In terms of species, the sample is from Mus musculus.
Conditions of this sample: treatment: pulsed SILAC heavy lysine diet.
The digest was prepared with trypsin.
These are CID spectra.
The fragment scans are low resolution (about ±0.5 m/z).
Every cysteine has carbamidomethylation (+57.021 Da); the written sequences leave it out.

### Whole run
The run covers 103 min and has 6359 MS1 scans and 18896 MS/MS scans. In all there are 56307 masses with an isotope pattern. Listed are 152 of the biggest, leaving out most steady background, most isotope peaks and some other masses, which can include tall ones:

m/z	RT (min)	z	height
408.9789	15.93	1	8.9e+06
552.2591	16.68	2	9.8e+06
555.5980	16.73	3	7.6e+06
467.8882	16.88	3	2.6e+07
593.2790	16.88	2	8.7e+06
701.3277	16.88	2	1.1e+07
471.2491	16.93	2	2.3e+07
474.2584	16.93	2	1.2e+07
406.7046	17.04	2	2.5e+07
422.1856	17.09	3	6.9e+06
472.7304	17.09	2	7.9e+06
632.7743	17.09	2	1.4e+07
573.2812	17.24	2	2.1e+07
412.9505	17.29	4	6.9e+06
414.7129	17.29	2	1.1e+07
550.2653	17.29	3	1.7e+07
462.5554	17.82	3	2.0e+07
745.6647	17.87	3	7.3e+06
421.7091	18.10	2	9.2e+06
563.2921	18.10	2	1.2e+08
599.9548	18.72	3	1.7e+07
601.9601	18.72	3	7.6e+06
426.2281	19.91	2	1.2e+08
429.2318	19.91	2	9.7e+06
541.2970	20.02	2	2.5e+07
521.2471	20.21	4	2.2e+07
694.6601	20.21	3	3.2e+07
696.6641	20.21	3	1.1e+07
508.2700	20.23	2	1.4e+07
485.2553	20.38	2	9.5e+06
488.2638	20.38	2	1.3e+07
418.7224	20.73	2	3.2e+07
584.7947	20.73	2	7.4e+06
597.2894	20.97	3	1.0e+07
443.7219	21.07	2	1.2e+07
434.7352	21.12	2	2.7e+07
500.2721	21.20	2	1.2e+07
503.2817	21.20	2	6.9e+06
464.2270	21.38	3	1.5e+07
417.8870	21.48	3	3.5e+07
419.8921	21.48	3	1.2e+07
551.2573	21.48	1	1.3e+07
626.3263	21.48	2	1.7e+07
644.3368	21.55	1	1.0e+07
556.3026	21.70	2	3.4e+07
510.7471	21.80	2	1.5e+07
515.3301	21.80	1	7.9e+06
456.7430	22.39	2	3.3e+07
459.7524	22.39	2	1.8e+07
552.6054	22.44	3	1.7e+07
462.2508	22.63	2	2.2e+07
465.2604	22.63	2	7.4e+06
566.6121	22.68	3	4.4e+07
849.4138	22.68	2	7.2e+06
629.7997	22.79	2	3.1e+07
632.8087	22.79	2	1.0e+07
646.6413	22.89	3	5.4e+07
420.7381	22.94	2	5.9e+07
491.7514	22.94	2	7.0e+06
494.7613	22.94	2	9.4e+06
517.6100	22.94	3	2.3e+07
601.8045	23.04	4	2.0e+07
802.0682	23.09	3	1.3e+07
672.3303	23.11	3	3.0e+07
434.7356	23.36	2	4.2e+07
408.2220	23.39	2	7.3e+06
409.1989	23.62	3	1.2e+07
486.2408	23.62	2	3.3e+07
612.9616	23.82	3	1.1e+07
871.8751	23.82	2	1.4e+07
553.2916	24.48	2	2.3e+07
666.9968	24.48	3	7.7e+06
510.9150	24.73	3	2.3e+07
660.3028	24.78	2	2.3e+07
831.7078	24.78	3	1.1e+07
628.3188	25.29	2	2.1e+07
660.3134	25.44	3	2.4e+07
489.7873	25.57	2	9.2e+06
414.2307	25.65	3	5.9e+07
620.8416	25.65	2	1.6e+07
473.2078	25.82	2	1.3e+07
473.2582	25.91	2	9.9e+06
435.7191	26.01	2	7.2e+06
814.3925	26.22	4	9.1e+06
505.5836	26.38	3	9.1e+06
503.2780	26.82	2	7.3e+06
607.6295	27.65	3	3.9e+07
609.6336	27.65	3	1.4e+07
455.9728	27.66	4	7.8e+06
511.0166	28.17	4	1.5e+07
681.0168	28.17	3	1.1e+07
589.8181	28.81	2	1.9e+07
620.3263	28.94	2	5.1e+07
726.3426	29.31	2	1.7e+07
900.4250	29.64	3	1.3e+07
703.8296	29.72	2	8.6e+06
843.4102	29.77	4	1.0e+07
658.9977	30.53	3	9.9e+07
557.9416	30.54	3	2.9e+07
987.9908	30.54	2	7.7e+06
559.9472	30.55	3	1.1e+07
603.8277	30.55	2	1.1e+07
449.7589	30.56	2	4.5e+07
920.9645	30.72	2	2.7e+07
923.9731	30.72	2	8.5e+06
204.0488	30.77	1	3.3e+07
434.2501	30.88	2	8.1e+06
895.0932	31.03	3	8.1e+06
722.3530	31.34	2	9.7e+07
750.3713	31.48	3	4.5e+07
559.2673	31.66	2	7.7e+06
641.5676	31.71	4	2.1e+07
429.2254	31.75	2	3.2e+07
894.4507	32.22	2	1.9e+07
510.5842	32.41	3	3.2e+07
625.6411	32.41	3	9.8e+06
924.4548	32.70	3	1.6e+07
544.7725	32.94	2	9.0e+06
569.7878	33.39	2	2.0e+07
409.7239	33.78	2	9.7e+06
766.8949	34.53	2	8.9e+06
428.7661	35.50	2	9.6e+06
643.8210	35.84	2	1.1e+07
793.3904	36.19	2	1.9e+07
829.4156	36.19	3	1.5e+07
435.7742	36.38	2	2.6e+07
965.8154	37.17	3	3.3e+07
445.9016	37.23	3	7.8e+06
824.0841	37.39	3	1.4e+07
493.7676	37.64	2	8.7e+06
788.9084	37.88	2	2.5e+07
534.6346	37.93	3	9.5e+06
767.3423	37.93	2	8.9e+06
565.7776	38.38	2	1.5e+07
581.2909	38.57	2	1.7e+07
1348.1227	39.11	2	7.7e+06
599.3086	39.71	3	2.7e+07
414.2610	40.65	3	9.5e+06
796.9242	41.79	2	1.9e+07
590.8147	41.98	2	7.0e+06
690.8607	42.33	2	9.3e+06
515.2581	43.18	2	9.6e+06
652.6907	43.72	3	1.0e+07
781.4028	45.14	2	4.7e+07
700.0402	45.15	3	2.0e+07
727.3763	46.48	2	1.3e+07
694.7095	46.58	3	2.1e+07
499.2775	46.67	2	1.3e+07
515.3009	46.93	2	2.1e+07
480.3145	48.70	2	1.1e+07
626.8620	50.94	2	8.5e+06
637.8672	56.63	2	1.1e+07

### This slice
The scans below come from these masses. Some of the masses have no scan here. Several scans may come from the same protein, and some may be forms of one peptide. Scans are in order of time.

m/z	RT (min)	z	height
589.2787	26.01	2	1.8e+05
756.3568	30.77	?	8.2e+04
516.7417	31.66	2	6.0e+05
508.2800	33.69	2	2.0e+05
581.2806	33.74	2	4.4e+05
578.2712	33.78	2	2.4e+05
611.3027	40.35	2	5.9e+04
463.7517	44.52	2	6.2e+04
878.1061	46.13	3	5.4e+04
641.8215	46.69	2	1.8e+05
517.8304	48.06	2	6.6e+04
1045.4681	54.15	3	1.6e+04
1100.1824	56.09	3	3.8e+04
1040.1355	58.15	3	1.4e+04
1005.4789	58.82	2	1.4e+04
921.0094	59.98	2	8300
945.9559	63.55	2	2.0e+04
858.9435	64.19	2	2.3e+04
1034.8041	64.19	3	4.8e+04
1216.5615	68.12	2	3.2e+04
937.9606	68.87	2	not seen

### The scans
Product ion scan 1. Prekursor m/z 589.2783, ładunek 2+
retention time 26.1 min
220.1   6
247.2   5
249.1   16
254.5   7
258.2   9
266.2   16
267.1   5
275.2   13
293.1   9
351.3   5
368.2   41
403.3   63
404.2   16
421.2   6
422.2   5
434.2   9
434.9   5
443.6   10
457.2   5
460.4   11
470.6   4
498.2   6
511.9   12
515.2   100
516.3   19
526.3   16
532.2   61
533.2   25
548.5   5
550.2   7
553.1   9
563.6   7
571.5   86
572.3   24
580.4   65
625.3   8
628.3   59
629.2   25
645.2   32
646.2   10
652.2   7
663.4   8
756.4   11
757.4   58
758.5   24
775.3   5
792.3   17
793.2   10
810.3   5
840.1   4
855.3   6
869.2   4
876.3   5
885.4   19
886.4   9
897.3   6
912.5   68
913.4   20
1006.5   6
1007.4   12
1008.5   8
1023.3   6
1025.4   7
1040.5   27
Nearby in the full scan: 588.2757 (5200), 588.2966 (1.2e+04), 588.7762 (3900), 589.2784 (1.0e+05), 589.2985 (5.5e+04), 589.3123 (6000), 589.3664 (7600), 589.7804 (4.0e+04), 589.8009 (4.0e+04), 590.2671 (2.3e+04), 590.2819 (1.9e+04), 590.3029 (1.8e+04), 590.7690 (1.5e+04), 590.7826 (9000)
First choice: EYQELM[Oxidation]NTK[Label:13C(6)] (confidence 99%)
Peaks accounted for: 249.1 = y4-H2O++, 258.2 = y4++, 275.2 = b2-H2O, 293.1 = b2, 351.3 = y3-NH3, 368.2 = y3, 421.2 = b3, 434.2 = y7-H2O++, 498.2 = y4-NH3, 515.2 = y4, 516.3 = y4 isotope, 532.2 = b4-H2O, 550.2 = b4, 580.4 = prec-H2O++, 628.3 = y5, 629.2 = y5 isotope, 645.2 = b5-H2O, 663.4 = b5, 757.4 = y6, 758.5 = y6 isotope, 792.3 = b6-H2O, 793.2 = b6-H2O isotope, 810.3 = b6, 885.4 = y7, 886.4 = y7 isotope, 1007.4 = b8-H2O, 1025.4 = b8

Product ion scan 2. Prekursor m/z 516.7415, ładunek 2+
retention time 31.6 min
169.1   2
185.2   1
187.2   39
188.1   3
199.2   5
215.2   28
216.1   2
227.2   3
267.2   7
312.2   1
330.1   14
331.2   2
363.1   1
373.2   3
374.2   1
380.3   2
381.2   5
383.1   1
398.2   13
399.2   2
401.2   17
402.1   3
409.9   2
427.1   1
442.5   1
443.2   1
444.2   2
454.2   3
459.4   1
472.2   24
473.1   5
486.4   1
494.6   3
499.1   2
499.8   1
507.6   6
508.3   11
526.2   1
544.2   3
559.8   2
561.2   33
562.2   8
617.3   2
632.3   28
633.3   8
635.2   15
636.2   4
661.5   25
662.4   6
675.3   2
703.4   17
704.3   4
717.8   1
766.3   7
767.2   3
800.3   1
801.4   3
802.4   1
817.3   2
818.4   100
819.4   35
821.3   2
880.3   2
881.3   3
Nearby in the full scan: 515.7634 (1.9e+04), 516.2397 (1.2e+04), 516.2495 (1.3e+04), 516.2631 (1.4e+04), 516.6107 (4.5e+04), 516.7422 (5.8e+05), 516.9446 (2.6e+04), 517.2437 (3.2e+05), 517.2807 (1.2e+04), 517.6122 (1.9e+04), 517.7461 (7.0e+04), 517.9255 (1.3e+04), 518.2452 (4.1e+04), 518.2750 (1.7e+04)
First choice: DVDAAYMNK[Label:13C(6)] (confidence 99%)
Peaks accounted for: 187.2 = a2, 215.2 = b2, 267.2 = y2, 330.1 = b3, 373.2 = a4, 381.2 = y3-NH3, 398.2 = y3, 399.2 = y3 isotope, 401.2 = b4, 402.1 = b4 isotope, 444.2 = a5, 454.2 = b5-H2O, 472.2 = b5, 473.1 = b5 isotope, 544.2 = y4-NH3, 561.2 = y4, 562.2 = y4 isotope, 632.3 = y5, 633.3 = y5 isotope, 635.2 = b6, 636.2 = b6 isotope, 703.4 = y6, 704.3 = y6 isotope, 766.3 = b7, 767.2 = b7 isotope, 801.4 = y7-NH3, 802.4 = y7-NH3 isotope, 818.4 = y7, 819.4 = y7 isotope, 880.3 = b8

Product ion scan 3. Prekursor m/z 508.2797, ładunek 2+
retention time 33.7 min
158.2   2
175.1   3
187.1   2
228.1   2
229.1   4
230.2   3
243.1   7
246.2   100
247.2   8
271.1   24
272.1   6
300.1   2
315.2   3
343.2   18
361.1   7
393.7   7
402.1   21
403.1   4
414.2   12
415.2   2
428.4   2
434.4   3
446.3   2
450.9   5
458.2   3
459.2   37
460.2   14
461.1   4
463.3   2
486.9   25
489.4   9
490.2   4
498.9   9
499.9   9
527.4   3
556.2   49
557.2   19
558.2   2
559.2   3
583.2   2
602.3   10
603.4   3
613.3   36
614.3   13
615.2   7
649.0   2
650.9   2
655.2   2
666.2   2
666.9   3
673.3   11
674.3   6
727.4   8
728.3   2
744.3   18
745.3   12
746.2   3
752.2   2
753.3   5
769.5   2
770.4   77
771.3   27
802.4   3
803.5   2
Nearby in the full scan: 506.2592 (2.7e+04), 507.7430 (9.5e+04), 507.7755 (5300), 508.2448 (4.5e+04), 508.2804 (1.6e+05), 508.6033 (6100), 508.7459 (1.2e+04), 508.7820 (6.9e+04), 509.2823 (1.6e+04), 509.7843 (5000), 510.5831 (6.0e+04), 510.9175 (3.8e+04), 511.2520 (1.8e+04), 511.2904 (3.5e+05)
First choice: [Carbamyl]-GELALKDAR (confidence 90%)
Peaks accounted for: 175.1 = y1, 228.1 = y2-H2O, 229.1 = y2-NH3, 246.2 = y2, 315.2 = a3, 343.2 = b3, 361.1 = y3, 393.7 = y7++, 414.2 = b4, 415.2 = b4 isotope, 489.4 = y4, 527.4 = b5, 602.3 = y5, 603.4 = y5 isotope, 673.3 = y6, 674.3 = y6 isotope, 769.5 = y7-NH3, 770.4 = b7, 771.3 = b7 isotope

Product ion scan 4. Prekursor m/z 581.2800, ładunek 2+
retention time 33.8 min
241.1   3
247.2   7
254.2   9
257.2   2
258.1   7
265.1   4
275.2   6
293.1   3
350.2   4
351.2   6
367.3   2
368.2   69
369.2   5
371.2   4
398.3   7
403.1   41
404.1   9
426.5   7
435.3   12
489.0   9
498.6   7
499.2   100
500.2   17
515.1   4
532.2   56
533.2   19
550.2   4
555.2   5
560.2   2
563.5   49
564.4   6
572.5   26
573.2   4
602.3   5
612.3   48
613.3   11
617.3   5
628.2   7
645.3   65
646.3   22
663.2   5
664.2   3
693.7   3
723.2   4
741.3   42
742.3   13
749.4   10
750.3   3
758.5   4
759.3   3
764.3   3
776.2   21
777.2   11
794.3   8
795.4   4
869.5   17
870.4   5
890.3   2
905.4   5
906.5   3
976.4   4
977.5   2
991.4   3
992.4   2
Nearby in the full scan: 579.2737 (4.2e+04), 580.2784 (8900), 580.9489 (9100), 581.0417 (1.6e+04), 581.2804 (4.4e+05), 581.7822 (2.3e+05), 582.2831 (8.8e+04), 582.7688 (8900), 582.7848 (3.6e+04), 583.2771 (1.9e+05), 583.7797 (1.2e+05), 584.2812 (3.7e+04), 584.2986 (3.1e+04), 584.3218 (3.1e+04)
Relative to scan 1, this peptide measures about 16.00 Da lighter. Recurring here: that scan's b2, b4, b5 and y3. Shifted by that mass: scan 1's b6 to 794.3, y4 to 499.2, y5 to 612.3, y6 to 741.3, y7 to 869.5.
First choice: EYQELMNTK[Label:13C(6)] (confidence 99%)
Peaks accounted for: 254.2 = y2, 265.1 = a2, 275.2 = b2-H2O, 293.1 = b2, 350.2 = y3-H2O, 351.2 = y3-NH3, 368.2 = y3, 369.2 = y3 isotope, 371.2 = y6++, 403.1 = b3-H2O, 435.3 = y7++, 499.2 = y4, 500.2 = y4 isotope, 532.2 = b4-H2O, 550.2 = b4, 572.5 = prec-H2O++, 612.3 = y5, 613.3 = y5 isotope, 645.3 = b5-H2O, 663.2 = b5, 664.2 = b5 isotope, 741.3 = y6, 742.3 = y6 isotope, 776.2 = b6-H2O, 777.2 = b6-H2O isotope, 794.3 = b6, 795.4 = b6 isotope, 869.5 = y7, 870.4 = y7 isotope, 890.3 = b7-H2O, 991.4 = b8-H2O

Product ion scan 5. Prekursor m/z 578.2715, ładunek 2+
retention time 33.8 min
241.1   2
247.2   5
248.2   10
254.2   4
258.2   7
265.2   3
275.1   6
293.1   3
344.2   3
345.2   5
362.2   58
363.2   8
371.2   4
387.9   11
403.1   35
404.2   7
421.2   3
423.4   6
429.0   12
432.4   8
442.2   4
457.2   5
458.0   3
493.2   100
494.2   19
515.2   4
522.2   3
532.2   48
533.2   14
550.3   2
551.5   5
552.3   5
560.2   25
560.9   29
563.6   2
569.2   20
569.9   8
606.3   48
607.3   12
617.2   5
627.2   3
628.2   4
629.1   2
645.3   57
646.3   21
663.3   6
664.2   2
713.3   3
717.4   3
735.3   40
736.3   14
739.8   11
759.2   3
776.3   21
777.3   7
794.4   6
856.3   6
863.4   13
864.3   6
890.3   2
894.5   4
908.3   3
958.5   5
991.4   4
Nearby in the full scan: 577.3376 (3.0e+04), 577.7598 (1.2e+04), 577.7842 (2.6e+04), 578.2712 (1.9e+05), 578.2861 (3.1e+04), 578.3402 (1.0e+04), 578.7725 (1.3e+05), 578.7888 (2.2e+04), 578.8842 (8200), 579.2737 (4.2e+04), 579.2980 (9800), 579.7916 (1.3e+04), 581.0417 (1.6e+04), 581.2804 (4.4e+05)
Relative to scan 4, the neutral mass is about 6.02 Da lighter. Recurring here: scan 4's b2, b4, b5 and b6. Shifted by that mass: scan 4's y2 to 248.2, y3 to 362.2, y4 to 493.2, y5 to 606.3, y6 to 735.3.
First choice: EYQELMNTK (confidence 99%)
Peaks accounted for: 248.2 = y2, 275.1 = b2-H2O, 293.1 = b2, 344.2 = y3-H2O, 345.2 = y3-NH3, 362.2 = y3, 363.2 = y3 isotope, 403.1 = b3-H2O, 421.2 = b3, 432.4 = y7++, 493.2 = y4, 494.2 = y4 isotope, 522.2 = a4, 532.2 = b4-H2O, 550.3 = b4, 569.2 = prec-H2O++, 606.3 = y5, 607.3 = y5 isotope, 645.3 = b5-H2O, 663.3 = b5, 664.2 = b5 isotope, 717.4 = y6-H2O, 735.3 = y6, 736.3 = y6 isotope, 776.3 = b6-H2O, 794.4 = b6, 863.4 = y7, 864.3 = y7 isotope, 890.3 = b7-H2O, 908.3 = b7, 991.4 = b8-H2O

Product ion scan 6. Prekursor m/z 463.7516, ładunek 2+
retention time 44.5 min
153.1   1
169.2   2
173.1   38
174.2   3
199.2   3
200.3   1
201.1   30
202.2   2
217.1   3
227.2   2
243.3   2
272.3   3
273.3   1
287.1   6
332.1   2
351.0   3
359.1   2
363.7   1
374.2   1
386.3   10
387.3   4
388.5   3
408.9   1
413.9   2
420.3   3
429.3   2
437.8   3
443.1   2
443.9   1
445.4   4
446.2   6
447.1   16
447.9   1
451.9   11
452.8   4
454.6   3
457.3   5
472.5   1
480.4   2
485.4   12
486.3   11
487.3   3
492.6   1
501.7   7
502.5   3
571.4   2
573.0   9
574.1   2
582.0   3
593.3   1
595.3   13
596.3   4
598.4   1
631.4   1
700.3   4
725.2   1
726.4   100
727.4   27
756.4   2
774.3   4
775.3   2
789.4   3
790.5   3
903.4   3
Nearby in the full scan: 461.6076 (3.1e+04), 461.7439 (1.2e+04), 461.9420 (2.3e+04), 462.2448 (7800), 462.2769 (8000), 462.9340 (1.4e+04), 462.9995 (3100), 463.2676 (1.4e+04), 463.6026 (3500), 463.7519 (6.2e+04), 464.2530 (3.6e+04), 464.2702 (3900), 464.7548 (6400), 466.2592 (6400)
First choice: SLMDEVVK[Label:13C(6)] (confidence 99%)
Peaks accounted for: 173.1 = a2, 201.1 = b2, 332.1 = b3, 420.3 = y7++, 447.1 = b4, 447.9 = b4 isotope, 595.3 = y5, 596.3 = y5 isotope, 726.4 = y6, 727.4 = y6 isotope, 756.4 = b7-H2O, 774.3 = b7, 775.3 = b7 isotope

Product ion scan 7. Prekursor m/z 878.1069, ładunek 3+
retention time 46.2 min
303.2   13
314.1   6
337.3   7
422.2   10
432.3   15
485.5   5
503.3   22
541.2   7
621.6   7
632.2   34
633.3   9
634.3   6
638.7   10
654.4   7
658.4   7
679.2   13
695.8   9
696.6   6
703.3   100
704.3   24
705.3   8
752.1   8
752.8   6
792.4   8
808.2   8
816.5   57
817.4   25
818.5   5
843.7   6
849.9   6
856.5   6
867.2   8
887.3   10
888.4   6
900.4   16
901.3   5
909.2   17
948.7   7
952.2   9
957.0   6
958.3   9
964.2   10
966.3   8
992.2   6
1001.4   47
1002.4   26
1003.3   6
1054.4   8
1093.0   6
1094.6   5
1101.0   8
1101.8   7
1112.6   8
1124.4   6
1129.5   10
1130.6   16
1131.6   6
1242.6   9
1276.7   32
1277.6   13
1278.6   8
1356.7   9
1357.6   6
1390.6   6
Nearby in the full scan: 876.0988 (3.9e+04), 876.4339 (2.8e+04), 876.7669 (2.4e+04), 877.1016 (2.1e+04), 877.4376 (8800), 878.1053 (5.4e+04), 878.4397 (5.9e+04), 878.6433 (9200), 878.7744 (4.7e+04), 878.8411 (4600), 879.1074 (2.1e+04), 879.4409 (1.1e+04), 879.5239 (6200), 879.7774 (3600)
First choice: SEIDNVKKQCANLQNAIAEAEQR at M+3 (confidence 98%)
Peaks accounted for: 303.2 = y2, 432.3 = y3, 503.3 = y4, 541.2 = b5-H2O, 632.2 = y5, 633.3 = y5 isotope, 658.4 = b6, 679.2 = y12++, 703.3 = y6, 704.3 = y6 isotope, 816.5 = y7, 817.4 = y7 isotope, 887.3 = y8, 888.4 = y8 isotope, 964.2 = b17++, 1001.4 = y9, 1002.4 = y9 isotope, 1093.0 = y19++, 1112.6 = y10-NH3, 1129.5 = y10, 1242.6 = y11, 1356.7 = y12, 1357.6 = y12 isotope

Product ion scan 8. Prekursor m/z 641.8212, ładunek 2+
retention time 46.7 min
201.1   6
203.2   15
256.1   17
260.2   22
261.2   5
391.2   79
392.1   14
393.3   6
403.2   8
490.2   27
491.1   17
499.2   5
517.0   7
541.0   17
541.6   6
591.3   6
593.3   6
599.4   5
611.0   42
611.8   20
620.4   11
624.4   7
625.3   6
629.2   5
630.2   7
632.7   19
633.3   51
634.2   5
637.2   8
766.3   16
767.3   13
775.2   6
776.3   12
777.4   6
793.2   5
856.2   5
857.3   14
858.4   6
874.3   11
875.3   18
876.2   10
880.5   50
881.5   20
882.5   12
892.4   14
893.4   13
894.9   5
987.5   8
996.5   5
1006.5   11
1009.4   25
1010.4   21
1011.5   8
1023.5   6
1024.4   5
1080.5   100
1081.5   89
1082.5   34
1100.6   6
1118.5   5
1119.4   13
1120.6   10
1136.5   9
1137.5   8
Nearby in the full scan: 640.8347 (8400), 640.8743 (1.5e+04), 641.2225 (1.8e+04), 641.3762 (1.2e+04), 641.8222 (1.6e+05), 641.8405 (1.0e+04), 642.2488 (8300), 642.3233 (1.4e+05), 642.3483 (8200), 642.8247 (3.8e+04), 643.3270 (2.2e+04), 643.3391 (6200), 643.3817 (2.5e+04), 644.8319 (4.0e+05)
First choice: TTAENEFVMLK (confidence 99%)
Peaks accounted for: 203.2 = b2, 256.1 = b3-H2O, 260.2 = y2, 391.2 = y3, 392.1 = y3 isotope, 403.2 = b4, 490.2 = y4, 499.2 = b5-H2O, 541.0 = y9++, 591.3 = y10++, 620.4 = y5-NH3, 629.2 = b6-NH3, 632.7 = prec-H2O++, 766.3 = y6, 776.3 = b7-NH3, 777.4 = b7-NH3 isotope, 793.2 = b7, 875.3 = b8-NH3, 876.2 = b8-NH3 isotope, 880.5 = y7, 881.5 = y7 isotope, 892.4 = b8, 1006.5 = b9-NH3, 1009.4 = y8, 1010.4 = y8 isotope, 1023.5 = b9, 1024.4 = b9 isotope, 1080.5 = y9, 1118.5 = b10-H2O, 1119.4 = b10-NH3, 1120.6 = b10-NH3 isotope, 1136.5 = b10

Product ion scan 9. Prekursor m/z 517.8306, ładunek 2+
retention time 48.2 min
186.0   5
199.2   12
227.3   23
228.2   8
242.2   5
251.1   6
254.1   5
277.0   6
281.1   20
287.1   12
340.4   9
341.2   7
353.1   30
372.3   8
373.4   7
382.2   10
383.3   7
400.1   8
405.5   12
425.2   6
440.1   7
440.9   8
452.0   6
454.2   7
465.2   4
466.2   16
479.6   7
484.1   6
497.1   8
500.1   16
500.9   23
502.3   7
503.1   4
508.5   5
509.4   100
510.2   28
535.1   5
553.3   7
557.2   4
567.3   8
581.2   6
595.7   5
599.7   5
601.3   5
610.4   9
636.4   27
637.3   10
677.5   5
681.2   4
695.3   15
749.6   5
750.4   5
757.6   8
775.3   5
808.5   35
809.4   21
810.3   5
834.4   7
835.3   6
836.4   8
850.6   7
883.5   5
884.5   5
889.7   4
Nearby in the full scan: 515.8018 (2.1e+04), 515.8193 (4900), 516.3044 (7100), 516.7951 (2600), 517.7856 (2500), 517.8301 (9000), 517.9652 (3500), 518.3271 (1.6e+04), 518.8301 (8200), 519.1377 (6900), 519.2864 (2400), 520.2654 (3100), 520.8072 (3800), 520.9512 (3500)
First choice: LLLQLEATK[Label:13C(6)] (confidence 98%)
Peaks accounted for: 199.2 = a2, 227.3 = b2, 254.1 = y2, 340.4 = b3, 454.2 = y4, 567.3 = y5, 695.3 = y6, 808.5 = y7, 809.4 = y7 isotope

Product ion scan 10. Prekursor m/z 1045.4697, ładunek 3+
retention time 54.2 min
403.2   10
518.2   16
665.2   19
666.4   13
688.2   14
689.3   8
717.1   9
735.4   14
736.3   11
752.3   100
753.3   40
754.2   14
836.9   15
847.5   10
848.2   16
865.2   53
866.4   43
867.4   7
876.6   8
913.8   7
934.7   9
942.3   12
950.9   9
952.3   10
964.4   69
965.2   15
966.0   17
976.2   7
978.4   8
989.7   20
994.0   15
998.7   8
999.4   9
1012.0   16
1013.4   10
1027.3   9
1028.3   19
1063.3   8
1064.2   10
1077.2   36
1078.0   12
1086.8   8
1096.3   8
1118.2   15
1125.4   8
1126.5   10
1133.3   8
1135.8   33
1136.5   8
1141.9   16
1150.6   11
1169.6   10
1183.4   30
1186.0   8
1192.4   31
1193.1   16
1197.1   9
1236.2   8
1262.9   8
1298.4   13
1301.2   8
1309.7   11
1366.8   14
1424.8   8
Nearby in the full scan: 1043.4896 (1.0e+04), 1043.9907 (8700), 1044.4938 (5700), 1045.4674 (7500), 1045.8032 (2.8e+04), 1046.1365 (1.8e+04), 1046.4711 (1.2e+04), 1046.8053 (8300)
First choice: MFFDAELSQM[Oxidation]QTHVSDTSVVLSM[Oxidation]DNNR (confidence 25%); or M[Oxidation]FFDAELSQMQTHVSDTSVVLSM[Oxidation]DNNR (confidence 15%); or something unlisted (confidence 60%)
Positional isomers that this scan does not fully resolve.
Fragments explained for the first candidate: 403.2 = y3, 518.2 = y4, 665.2 = y5, 752.3 = y6, 753.3 = y6 isotope, 865.2 = y7, 942.3 = b16++, 950.9 = y17-H2O++, 964.4 = y8, 1077.2 = b19-H2O++, 1126.5 = b20-H2O++, 1135.8 = b20++, 1150.6 = y10, 1192.4 = b21++, 1366.8 = b24++

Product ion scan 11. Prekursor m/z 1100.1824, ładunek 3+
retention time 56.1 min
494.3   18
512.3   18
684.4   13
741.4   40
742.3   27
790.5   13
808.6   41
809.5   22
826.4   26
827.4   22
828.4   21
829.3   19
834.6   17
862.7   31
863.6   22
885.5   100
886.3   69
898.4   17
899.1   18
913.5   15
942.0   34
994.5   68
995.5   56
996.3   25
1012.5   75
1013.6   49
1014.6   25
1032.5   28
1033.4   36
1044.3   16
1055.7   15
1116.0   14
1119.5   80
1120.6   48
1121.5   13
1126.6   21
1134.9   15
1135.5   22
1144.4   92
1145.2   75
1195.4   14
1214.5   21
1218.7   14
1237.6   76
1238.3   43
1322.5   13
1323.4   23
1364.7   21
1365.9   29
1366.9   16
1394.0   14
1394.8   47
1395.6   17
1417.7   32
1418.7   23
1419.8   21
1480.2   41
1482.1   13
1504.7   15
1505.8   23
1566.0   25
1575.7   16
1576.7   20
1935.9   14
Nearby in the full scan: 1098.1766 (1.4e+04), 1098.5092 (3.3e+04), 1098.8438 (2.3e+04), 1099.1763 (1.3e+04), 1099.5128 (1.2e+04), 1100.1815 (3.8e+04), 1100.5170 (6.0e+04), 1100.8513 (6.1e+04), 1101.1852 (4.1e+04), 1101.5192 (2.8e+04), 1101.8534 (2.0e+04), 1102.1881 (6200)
First choice: GGGGLGLGSGLSVGGSGFSAGSSQGGMSFGSGGGSGSSVK[Label:13C(6)] (confidence 99%)
Peaks accounted for: 494.3 = b7-H2O, 512.3 = b7, 684.4 = y8, 741.4 = y9, 790.5 = y18++, 826.4 = b11, 828.4 = y10, 862.7 = y20++, 885.5 = y11, 886.3 = y11 isotope, 898.4 = y21++, 913.5 = b12, 994.5 = b13-H2O, 1012.5 = b13, 1013.6 = b13 isotope, 1032.5 = y12, 1116.0 = y26++, 1119.5 = y13, 1120.6 = y13 isotope, 1126.6 = b15, 1144.4 = y27++, 1322.5 = y31++, 1364.7 = y16, 1365.9 = y32++, 1394.0 = y33++, 1417.7 = b18, 1418.7 = b18 isotope, 1504.7 = b19, 1575.7 = b20, 1576.7 = b20 isotope

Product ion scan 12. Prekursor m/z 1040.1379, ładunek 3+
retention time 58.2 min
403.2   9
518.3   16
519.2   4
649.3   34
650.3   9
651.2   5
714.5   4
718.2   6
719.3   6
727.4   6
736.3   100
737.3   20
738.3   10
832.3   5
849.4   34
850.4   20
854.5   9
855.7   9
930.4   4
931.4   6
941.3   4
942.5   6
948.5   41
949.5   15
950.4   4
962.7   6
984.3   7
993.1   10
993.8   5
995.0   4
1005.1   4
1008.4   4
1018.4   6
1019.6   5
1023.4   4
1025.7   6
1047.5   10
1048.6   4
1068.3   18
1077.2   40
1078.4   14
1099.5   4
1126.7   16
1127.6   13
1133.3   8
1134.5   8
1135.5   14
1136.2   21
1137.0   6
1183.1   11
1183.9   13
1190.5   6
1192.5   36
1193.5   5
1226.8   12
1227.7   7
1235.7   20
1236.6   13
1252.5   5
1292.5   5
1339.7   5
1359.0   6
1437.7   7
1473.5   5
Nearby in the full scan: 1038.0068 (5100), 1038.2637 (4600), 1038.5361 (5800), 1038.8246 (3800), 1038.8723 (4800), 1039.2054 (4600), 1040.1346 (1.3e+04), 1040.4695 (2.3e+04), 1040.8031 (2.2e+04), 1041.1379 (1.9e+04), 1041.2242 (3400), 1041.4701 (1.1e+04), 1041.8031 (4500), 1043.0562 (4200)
First choice: MFFDAELSQM[Oxidation]QTHVSDTSVVLSMDNNR (confidence 65%); or something unlisted (confidence 35%)
Peaks accounted for: 403.2 = y3, 518.3 = y4, 519.2 = y4 isotope, 649.3 = y5, 650.3 = y5 isotope, 718.2 = y6-H2O, 736.3 = y6, 737.3 = y6 isotope, 849.4 = y7, 850.4 = y7 isotope, 854.5 = b7, 930.4 = y8-H2O, 931.4 = y8-NH3, 941.3 = b8, 942.5 = b16++, 948.5 = y8, 949.5 = y8 isotope, 993.1 = b17++, 1025.7 = y18++, 1047.5 = y9, 1048.6 = y9 isotope, 1077.2 = b19-H2O++, 1126.7 = b20-H2O++, 1133.3 = y20++, 1134.5 = y10, 1135.5 = b20++, 1183.1 = b21-H2O++, 1192.5 = b21++, 1226.8 = b22-H2O++, 1235.7 = b22++ or y11, 1437.7 = y13

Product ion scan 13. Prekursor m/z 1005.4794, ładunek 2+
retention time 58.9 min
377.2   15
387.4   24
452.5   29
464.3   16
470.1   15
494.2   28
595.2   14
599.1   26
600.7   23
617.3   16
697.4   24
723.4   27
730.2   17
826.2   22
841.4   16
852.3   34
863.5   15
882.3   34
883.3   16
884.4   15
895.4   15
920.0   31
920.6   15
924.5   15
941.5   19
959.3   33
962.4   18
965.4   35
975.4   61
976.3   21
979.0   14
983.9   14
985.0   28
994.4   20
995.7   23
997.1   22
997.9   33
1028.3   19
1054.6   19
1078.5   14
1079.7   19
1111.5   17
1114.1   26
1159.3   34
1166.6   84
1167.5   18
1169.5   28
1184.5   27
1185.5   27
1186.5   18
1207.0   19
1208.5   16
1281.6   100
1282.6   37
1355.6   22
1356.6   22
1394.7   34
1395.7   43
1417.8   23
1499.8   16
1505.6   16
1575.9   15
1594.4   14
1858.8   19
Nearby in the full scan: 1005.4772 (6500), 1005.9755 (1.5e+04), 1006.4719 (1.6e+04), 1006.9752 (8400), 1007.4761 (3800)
Compared with scan 11, this peptide measures about 1288.58 Da lighter. Shared peaks include scan 11's b11, b18 and b20.
First choice: GGGGLGLGSGLSVGGSGFSAGSSQG (confidence 60%); or something unlisted (confidence 40%)
Peaks accounted for: 494.2 = b7-H2O, 723.4 = y8-NH3, 826.2 = b11, 895.4 = b12-H2O, 924.5 = y11-NH3, 941.5 = y11, 1184.5 = y14, 1417.8 = b18, 1575.9 = b20

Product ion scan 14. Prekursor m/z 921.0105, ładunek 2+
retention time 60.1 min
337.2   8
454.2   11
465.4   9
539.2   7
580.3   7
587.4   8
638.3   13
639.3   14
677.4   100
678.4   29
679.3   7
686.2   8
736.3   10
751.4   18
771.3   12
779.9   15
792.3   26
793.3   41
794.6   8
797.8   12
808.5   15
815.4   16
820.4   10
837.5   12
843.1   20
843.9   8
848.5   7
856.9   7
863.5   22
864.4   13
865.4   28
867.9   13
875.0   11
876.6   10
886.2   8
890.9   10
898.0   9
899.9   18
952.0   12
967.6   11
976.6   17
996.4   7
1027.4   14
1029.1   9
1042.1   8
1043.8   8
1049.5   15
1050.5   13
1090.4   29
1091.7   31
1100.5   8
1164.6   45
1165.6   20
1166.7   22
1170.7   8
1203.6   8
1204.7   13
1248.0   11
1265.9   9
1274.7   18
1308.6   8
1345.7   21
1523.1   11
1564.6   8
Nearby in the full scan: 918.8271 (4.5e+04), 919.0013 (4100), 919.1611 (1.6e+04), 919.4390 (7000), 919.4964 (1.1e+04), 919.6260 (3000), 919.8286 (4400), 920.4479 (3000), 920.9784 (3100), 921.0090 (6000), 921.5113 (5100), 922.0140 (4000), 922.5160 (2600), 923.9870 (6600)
First choice: LLGPDAAINLADPDGALAK[Label:13C(6)] (confidence 99%)
Peaks accounted for: 337.2 = y3, 465.4 = y5, 539.2 = a6, 580.3 = y6, 638.3 = b7, 677.4 = y7, 678.4 = y7 isotope, 751.4 = b8, 792.3 = y8, 848.5 = b9-NH3, 863.5 = y9, 864.4 = y9 isotope, 865.4 = b9, 976.6 = y10, 1049.5 = b11, 1090.4 = y11, 1164.6 = b12, 1165.6 = b12 isotope, 1203.6 = y12, 1274.7 = y13, 1345.7 = y14

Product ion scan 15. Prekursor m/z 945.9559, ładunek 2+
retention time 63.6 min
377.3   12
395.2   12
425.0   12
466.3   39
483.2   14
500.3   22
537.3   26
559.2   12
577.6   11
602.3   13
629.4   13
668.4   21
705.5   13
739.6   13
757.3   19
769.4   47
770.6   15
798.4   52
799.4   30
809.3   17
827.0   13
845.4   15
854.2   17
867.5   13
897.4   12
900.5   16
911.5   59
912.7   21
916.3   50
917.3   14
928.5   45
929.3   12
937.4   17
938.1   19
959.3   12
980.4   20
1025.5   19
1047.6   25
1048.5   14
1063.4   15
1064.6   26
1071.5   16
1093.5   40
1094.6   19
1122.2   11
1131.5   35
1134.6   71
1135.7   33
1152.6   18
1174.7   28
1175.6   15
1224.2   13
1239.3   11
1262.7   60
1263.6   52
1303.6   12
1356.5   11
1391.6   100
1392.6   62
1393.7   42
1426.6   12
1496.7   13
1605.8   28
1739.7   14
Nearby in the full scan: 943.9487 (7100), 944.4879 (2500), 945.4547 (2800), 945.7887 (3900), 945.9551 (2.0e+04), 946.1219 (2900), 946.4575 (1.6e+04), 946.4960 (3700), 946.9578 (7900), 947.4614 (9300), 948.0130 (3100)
First choice: NATNVEQAFM[Oxidation]TMAAEIK[Label:13C(6)] (confidence 99%)
Peaks accounted for: 377.3 = y3-H2O, 395.2 = y3, 466.3 = y4, 483.2 = b5-NH3, 500.3 = b5, 537.3 = y5, 629.4 = b6, 668.4 = y6, 757.3 = b7, 769.4 = y7, 916.3 = y8, 917.3 = y8 isotope, 1063.4 = y9, 1134.6 = y10, 1135.7 = y10 isotope, 1262.7 = y11, 1263.6 = y11 isotope, 1391.6 = y12, 1392.6 = y12 isotope, 1496.7 = b14

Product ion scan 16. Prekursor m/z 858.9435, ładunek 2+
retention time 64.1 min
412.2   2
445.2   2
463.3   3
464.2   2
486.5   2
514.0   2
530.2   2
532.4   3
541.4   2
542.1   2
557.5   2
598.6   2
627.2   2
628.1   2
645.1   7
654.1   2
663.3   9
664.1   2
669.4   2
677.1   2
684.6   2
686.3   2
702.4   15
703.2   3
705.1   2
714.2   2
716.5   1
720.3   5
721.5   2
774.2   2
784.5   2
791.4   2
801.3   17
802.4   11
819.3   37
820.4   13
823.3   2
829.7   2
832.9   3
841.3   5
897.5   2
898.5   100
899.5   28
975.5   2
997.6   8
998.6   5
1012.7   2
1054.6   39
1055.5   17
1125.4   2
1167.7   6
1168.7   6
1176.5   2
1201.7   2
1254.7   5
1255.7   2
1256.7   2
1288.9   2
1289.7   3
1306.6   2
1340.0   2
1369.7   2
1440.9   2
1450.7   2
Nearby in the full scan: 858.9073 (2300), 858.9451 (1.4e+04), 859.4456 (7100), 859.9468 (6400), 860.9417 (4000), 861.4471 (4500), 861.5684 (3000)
First choice: EFADSLGVPFLETSAK[Label:13C(6)] (confidence 99%)
Peaks accounted for: 412.2 = y4, 445.2 = b4-H2O, 463.3 = b4, 541.4 = y5, 663.3 = b6, 664.1 = b6 isotope, 702.4 = b7-H2O, 720.3 = b7, 784.5 = y7-NH3, 801.3 = b8-H2O or y7, 819.3 = b8, 820.4 = b8 isotope, 898.5 = y8, 899.5 = y8 isotope, 997.6 = y9, 998.6 = y9 isotope, 1054.6 = y10, 1055.5 = y10 isotope, 1167.7 = y11, 1176.5 = b11, 1254.7 = y12, 1255.7 = y12 isotope

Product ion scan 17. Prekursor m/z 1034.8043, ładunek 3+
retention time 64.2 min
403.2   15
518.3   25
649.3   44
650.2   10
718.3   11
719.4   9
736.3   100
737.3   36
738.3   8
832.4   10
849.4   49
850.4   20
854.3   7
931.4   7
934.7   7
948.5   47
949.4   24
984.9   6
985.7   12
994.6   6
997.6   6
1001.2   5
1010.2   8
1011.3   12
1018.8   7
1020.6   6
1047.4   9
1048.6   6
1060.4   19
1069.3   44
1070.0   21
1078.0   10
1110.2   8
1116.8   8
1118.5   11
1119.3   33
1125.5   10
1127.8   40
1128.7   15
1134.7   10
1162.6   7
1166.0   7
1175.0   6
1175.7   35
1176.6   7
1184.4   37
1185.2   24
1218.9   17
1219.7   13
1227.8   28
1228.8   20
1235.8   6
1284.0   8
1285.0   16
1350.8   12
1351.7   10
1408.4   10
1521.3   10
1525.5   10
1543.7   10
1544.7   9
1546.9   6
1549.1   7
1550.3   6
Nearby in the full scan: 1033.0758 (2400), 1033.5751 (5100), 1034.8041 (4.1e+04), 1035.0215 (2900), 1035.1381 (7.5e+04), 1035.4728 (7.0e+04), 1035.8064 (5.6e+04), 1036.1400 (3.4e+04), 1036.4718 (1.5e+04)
First choice: MFFDAELSQMQTHVSDTSVVLSMDNNR (confidence 85%); or MIYEAELSQMQNQVSDTSVVLSMDNNR (confidence 15%)
More than one peptide fits the precursor and some of the fragments.
Fragments explained for the first candidate: 403.2 = y3, 518.3 = y4, 649.3 = y5, 650.2 = y5 isotope, 718.3 = y6-H2O, 736.3 = y6, 737.3 = y6 isotope, 832.4 = y7-NH3, 849.4 = y7, 850.4 = y7 isotope, 854.3 = b7, 931.4 = y8-NH3, 934.7 = b16++, 948.5 = y8, 949.4 = y8 isotope, 984.9 = b17++, 1047.4 = y9, 1048.6 = y9 isotope, 1069.3 = b19-H2O++ or b9, 1078.0 = b19++, 1125.5 = y20++, 1127.8 = b20++, 1134.7 = y10, 1175.0 = b21-H2O++, 1184.4 = b21++, 1227.8 = b22++, 1284.0 = b23-H2O++, 1350.8 = b24++ or y12

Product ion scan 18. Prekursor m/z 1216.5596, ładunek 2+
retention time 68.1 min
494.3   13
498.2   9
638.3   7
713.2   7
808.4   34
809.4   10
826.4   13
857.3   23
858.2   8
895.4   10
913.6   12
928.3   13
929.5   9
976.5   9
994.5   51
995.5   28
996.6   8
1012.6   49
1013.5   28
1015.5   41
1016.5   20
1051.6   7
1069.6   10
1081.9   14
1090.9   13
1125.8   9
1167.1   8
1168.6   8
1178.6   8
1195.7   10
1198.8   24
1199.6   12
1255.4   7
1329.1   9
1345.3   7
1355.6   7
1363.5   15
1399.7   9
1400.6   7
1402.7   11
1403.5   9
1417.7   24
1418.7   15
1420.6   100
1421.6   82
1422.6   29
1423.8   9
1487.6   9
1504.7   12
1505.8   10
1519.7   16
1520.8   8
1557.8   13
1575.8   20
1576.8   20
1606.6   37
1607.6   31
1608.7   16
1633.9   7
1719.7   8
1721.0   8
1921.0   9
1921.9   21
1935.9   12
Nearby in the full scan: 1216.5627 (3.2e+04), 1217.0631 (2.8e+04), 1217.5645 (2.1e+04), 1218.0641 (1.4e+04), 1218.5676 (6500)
Compared with scan 11, this peptide measures about 866.42 Da lighter. The peaks in common include scan 11's b11, b12, b13, b18, b19 and b20. Shifted by that mass: scan 11's y16 to 498.2 (y5 here).
First choice: GGGGLGLGSGLSVGGSGFSAGSSQGGMSF (confidence 90%)
Peaks accounted for: 494.3 = b7-H2O, 498.2 = y5, 638.3 = b9-H2O, 713.2 = y7, 808.4 = b11-H2O, 809.4 = b11-H2O isotope, 826.4 = b11, 857.3 = y9, 858.2 = y9 isotope, 895.4 = b12-H2O, 913.6 = b12, 928.3 = y10, 929.5 = y10 isotope, 994.5 = b13-H2O, 995.5 = b13-H2O isotope, 1012.6 = b13, 1013.5 = b13 isotope, 1015.5 = y11, 1016.5 = y11 isotope, 1051.6 = b14-H2O, 1069.6 = b14, 1195.7 = b16-H2O, 1363.5 = y15, 1399.7 = b18-H2O, 1400.6 = b18-H2O isotope, 1417.7 = b18, 1418.7 = b18 isotope, 1420.6 = y16, 1421.6 = y16 isotope, 1504.7 = b19, 1505.8 = b19 isotope, 1519.7 = y17, 1520.8 = y17 isotope, 1557.8 = b20-H2O, 1575.8 = b20, 1576.8 = b20 isotope, 1606.6 = y18, 1607.6 = y18 isotope, 1719.7 = y19

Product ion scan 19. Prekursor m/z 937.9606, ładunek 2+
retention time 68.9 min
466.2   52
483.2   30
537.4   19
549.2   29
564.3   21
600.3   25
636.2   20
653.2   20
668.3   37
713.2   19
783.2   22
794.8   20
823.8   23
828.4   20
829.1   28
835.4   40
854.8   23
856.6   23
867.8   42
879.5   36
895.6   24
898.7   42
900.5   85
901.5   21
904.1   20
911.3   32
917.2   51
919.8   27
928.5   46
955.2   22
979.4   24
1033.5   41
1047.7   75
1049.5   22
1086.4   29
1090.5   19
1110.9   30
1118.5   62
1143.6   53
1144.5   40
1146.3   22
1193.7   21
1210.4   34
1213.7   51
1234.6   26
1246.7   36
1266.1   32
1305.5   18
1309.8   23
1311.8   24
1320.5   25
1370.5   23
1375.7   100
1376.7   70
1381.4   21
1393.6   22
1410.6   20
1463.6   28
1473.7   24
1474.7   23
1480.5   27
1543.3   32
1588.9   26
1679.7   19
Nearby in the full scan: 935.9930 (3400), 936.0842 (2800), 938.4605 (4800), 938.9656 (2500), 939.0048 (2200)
Compared with scan 15, the neutral mass is about 15.99 Da lighter. Recurring here: scan 15's y4, y5 and y6. Shifted by that mass: scan 15's b14 to 1480.5, y8 to 900.5, y9 to 1047.7, y10 to 1118.5, y11 to 1246.7.
First choice: NATNVEQAFMTMAAEIK[Label:13C(6)] (confidence 99%)
Peaks accounted for: 466.2 = y4, 483.2 = b5-NH3, 537.4 = y5, 668.3 = y6, 794.8 = y14++, 828.4 = b8, 900.5 = y8, 901.5 = y8 isotope, 928.5 = prec-H2O++, 1047.7 = y9, 1118.5 = y10, 1246.7 = y11, 1320.5 = b12-H2O, 1375.7 = y12, 1376.7 = y12 isotope, 1463.6 = b14-NH3, 1480.5 = b14, 1588.9 = y14

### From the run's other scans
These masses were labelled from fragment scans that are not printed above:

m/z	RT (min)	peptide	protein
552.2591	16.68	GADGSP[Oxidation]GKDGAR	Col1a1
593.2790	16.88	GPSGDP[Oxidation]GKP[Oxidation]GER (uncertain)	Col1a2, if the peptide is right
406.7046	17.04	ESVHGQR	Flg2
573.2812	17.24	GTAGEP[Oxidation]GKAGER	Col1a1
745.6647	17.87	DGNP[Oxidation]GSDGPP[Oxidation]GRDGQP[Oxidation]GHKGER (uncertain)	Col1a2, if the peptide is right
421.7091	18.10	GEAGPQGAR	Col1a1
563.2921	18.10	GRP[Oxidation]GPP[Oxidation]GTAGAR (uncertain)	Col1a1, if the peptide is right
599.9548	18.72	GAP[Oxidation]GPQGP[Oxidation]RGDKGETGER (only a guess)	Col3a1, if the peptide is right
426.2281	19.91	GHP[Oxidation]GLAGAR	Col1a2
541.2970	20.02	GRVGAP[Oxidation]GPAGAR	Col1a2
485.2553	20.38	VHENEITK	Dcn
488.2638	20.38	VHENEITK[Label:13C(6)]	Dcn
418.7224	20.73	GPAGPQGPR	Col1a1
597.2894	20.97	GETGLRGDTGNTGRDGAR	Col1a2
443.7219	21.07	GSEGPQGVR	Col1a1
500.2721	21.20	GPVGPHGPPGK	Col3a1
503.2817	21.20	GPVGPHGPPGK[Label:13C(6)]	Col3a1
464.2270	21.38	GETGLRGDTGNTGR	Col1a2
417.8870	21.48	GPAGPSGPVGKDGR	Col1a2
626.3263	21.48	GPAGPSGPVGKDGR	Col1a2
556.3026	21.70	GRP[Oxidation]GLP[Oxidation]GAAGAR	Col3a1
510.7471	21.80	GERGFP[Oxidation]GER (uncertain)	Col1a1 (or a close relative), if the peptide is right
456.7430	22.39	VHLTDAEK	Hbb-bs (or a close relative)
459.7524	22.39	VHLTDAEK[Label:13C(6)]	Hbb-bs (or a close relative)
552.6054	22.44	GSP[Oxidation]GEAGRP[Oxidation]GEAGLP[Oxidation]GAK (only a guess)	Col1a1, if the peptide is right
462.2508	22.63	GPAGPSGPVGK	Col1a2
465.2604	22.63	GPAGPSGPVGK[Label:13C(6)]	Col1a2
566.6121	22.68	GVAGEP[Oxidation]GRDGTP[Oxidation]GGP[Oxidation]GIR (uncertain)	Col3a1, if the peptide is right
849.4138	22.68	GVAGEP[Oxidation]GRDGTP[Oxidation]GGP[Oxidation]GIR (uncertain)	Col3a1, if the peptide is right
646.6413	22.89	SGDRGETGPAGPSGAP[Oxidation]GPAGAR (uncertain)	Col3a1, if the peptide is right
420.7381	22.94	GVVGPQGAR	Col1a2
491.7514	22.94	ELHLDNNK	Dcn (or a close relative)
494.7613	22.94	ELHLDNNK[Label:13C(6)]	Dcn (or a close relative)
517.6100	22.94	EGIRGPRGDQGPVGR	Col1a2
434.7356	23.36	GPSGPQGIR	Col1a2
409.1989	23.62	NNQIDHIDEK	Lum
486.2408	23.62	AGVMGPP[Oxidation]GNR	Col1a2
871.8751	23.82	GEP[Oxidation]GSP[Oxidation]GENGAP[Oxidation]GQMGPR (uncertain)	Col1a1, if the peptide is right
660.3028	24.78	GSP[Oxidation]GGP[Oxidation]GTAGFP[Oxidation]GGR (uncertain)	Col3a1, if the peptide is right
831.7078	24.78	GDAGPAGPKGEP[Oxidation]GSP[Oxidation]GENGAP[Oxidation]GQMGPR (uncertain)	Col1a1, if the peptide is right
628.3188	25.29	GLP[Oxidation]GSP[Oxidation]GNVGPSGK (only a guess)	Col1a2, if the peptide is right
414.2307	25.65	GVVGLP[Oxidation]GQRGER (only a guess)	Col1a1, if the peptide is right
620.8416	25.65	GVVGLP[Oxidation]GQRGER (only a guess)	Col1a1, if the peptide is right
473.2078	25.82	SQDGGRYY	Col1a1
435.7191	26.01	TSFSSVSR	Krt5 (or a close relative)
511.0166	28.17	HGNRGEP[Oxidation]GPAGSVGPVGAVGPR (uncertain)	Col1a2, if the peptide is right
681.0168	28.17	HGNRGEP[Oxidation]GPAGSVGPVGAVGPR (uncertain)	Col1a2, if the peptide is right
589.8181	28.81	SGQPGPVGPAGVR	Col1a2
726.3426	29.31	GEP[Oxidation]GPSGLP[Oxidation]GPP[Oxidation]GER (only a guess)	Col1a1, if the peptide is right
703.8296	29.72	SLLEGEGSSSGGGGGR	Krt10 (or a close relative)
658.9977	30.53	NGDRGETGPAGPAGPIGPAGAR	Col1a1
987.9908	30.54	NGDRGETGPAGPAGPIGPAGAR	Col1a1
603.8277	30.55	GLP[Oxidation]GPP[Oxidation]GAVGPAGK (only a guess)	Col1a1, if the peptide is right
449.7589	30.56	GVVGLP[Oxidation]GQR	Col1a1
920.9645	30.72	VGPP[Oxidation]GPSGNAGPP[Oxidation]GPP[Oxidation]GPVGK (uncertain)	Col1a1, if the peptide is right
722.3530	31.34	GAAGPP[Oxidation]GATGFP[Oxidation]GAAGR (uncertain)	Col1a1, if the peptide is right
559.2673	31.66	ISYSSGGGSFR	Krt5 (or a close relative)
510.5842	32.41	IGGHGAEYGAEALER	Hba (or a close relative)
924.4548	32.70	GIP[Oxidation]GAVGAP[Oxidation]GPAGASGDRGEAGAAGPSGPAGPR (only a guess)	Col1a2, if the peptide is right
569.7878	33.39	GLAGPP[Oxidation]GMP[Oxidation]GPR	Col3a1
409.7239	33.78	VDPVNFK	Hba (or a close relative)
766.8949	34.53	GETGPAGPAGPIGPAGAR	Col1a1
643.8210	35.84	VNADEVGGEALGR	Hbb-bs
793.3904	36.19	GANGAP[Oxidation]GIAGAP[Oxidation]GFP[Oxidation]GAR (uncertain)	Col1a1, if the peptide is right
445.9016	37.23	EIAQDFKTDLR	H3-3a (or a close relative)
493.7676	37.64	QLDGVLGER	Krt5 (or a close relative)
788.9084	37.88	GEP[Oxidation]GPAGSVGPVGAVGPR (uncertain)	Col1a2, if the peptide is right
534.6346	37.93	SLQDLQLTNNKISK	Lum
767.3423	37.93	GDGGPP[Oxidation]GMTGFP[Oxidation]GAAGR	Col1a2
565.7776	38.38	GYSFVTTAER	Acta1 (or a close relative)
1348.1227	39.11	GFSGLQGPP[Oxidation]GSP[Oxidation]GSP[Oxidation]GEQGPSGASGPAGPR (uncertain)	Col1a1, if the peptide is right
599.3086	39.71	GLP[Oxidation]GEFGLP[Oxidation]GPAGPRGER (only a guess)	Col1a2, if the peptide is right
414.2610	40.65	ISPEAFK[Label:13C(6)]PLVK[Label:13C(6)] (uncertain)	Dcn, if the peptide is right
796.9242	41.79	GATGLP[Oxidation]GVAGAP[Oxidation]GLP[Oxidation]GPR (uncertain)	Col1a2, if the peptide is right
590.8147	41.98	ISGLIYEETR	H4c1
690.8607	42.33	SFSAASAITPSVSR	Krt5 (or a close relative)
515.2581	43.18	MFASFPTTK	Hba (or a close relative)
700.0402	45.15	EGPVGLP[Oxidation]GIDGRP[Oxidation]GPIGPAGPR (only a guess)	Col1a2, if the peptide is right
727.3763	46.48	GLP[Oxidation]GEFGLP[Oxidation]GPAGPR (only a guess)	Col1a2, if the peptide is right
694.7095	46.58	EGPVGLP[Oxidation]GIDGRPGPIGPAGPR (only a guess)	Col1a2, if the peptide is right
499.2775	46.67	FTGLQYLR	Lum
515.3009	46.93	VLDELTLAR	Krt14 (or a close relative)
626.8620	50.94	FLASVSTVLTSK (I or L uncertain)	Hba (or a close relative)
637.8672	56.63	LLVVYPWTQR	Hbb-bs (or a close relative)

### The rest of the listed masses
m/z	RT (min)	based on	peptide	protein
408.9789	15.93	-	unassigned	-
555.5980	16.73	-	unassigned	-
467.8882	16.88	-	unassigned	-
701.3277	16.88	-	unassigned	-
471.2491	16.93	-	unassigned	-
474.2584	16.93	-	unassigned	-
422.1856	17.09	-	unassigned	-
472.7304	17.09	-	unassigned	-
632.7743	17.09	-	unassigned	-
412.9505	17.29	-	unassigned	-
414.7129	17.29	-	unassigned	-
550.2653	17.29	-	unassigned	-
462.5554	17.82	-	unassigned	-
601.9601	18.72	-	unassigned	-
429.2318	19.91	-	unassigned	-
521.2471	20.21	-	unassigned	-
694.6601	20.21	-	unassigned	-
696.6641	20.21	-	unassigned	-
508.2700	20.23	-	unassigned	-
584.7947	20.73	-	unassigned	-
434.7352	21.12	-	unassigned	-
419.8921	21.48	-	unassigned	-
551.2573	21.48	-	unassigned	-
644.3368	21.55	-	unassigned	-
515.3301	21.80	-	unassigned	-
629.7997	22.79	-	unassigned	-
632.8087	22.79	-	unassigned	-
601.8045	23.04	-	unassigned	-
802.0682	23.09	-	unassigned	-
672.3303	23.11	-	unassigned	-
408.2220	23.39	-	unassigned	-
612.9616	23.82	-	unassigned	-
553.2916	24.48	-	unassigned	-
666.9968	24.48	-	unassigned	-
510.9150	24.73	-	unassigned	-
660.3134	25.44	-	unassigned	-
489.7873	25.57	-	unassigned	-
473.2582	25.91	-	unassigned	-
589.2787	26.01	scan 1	EYQELM[Oxidation]NTK[Label:13C(6)]	Krt5 (or a close relative)
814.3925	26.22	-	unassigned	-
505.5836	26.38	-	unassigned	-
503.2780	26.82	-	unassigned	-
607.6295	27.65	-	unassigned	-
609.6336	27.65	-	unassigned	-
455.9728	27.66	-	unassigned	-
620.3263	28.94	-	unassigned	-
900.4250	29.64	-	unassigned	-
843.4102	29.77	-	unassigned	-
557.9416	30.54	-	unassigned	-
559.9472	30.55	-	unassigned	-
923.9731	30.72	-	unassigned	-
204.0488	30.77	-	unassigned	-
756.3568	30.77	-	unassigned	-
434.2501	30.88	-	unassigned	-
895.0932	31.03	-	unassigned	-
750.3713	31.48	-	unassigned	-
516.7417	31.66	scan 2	DVDAAYMNK[Label:13C(6)]	Krt5 (or a close relative)
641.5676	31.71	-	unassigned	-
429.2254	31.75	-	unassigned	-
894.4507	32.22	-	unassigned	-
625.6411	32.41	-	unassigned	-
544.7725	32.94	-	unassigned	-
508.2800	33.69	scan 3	[Carbamyl]-GELALKDAR	Krt5 (or a close relative)
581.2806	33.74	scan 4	EYQELMNTK[Label:13C(6)]	Krt5 (or a close relative)
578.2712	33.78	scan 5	EYQELMNTK	Krt5 (or a close relative)
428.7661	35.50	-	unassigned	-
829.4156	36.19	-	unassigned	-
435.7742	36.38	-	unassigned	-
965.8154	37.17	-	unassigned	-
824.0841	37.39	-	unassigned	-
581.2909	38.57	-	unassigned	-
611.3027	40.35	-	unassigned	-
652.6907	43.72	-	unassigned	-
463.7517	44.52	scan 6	SLMDEVVK[Label:13C(6)]	Pgk1
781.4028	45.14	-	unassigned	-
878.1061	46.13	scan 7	SEIDNVKKQCANLQNAIAEAEQR at M+3	Krt5 (or a close relative)
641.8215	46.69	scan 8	TTAENEFVMLK	Krt5 (or a close relative)
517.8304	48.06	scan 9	LLLQLEATK[Label:13C(6)]	Dctn2
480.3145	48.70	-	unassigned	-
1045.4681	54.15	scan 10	MFFDAELSQM[Oxidation]QTHVSDTSVVLSM[Oxidation]DNNR (only a guess)	Krt5 (or a close relative), if the peptide is right
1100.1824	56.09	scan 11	GGGGLGLGSGLSVGGSGFSAGSSQGGMSFGSGGGSGSSVK[Label:13C(6)]	Krt5 (or a close relative)
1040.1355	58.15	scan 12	MFFDAELSQM[Oxidation]QTHVSDTSVVLSMDNNR (uncertain)	Krt5 (or a close relative), if the peptide is right
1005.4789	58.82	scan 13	GGGGLGLGSGLSVGGSGFSAGSSQG (uncertain)	Krt5 (or a close relative), if the peptide is right
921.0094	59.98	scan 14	LLGPDAAINLADPDGALAK[Label:13C(6)]	Dctn2
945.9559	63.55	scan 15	NATNVEQAFM[Oxidation]TMAAEIK[Label:13C(6)]	Rab1b
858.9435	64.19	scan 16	EFADSLGVPFLETSAK[Label:13C(6)]	Rab1b
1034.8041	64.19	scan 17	MFFDAELSQMQTHVSDTSVVLSMDNNR	Krt5 (or a close relative)
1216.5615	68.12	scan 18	GGGGLGLGSGLSVGGSGFSAGSSQGGMSF	Krt5 (or a close relative)
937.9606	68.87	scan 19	NATNVEQAFMTMAAEIK[Label:13C(6)]	Rab1b

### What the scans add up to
- Scans 1, 2, 3, 4, 5, 7, 8, 11, 17 and 18: 8 peptides of Keratin, type II cytoskeletal 5 (Krt5, Q922U2). These scans cover residues 260-270, 272-280, 299-325, 392-423, 446-454 and 527-566 of its 580 residues. 2 of the peptides could also come from a close relative. Scans 10, 12 and 13 may belong here too.
- Scans 9 and 14: 2 peptides of Dynactin subunit 2 (Dctn2, Q99KJ8). These scans cover residues 157-175 and 177-185 of its 402 residues.
- Scans 15, 16 and 19: 2 peptides of Ras-related protein Rab-1B (Rab1b, Q9D1G1). These scans cover residues 138-170 of its 201 residues.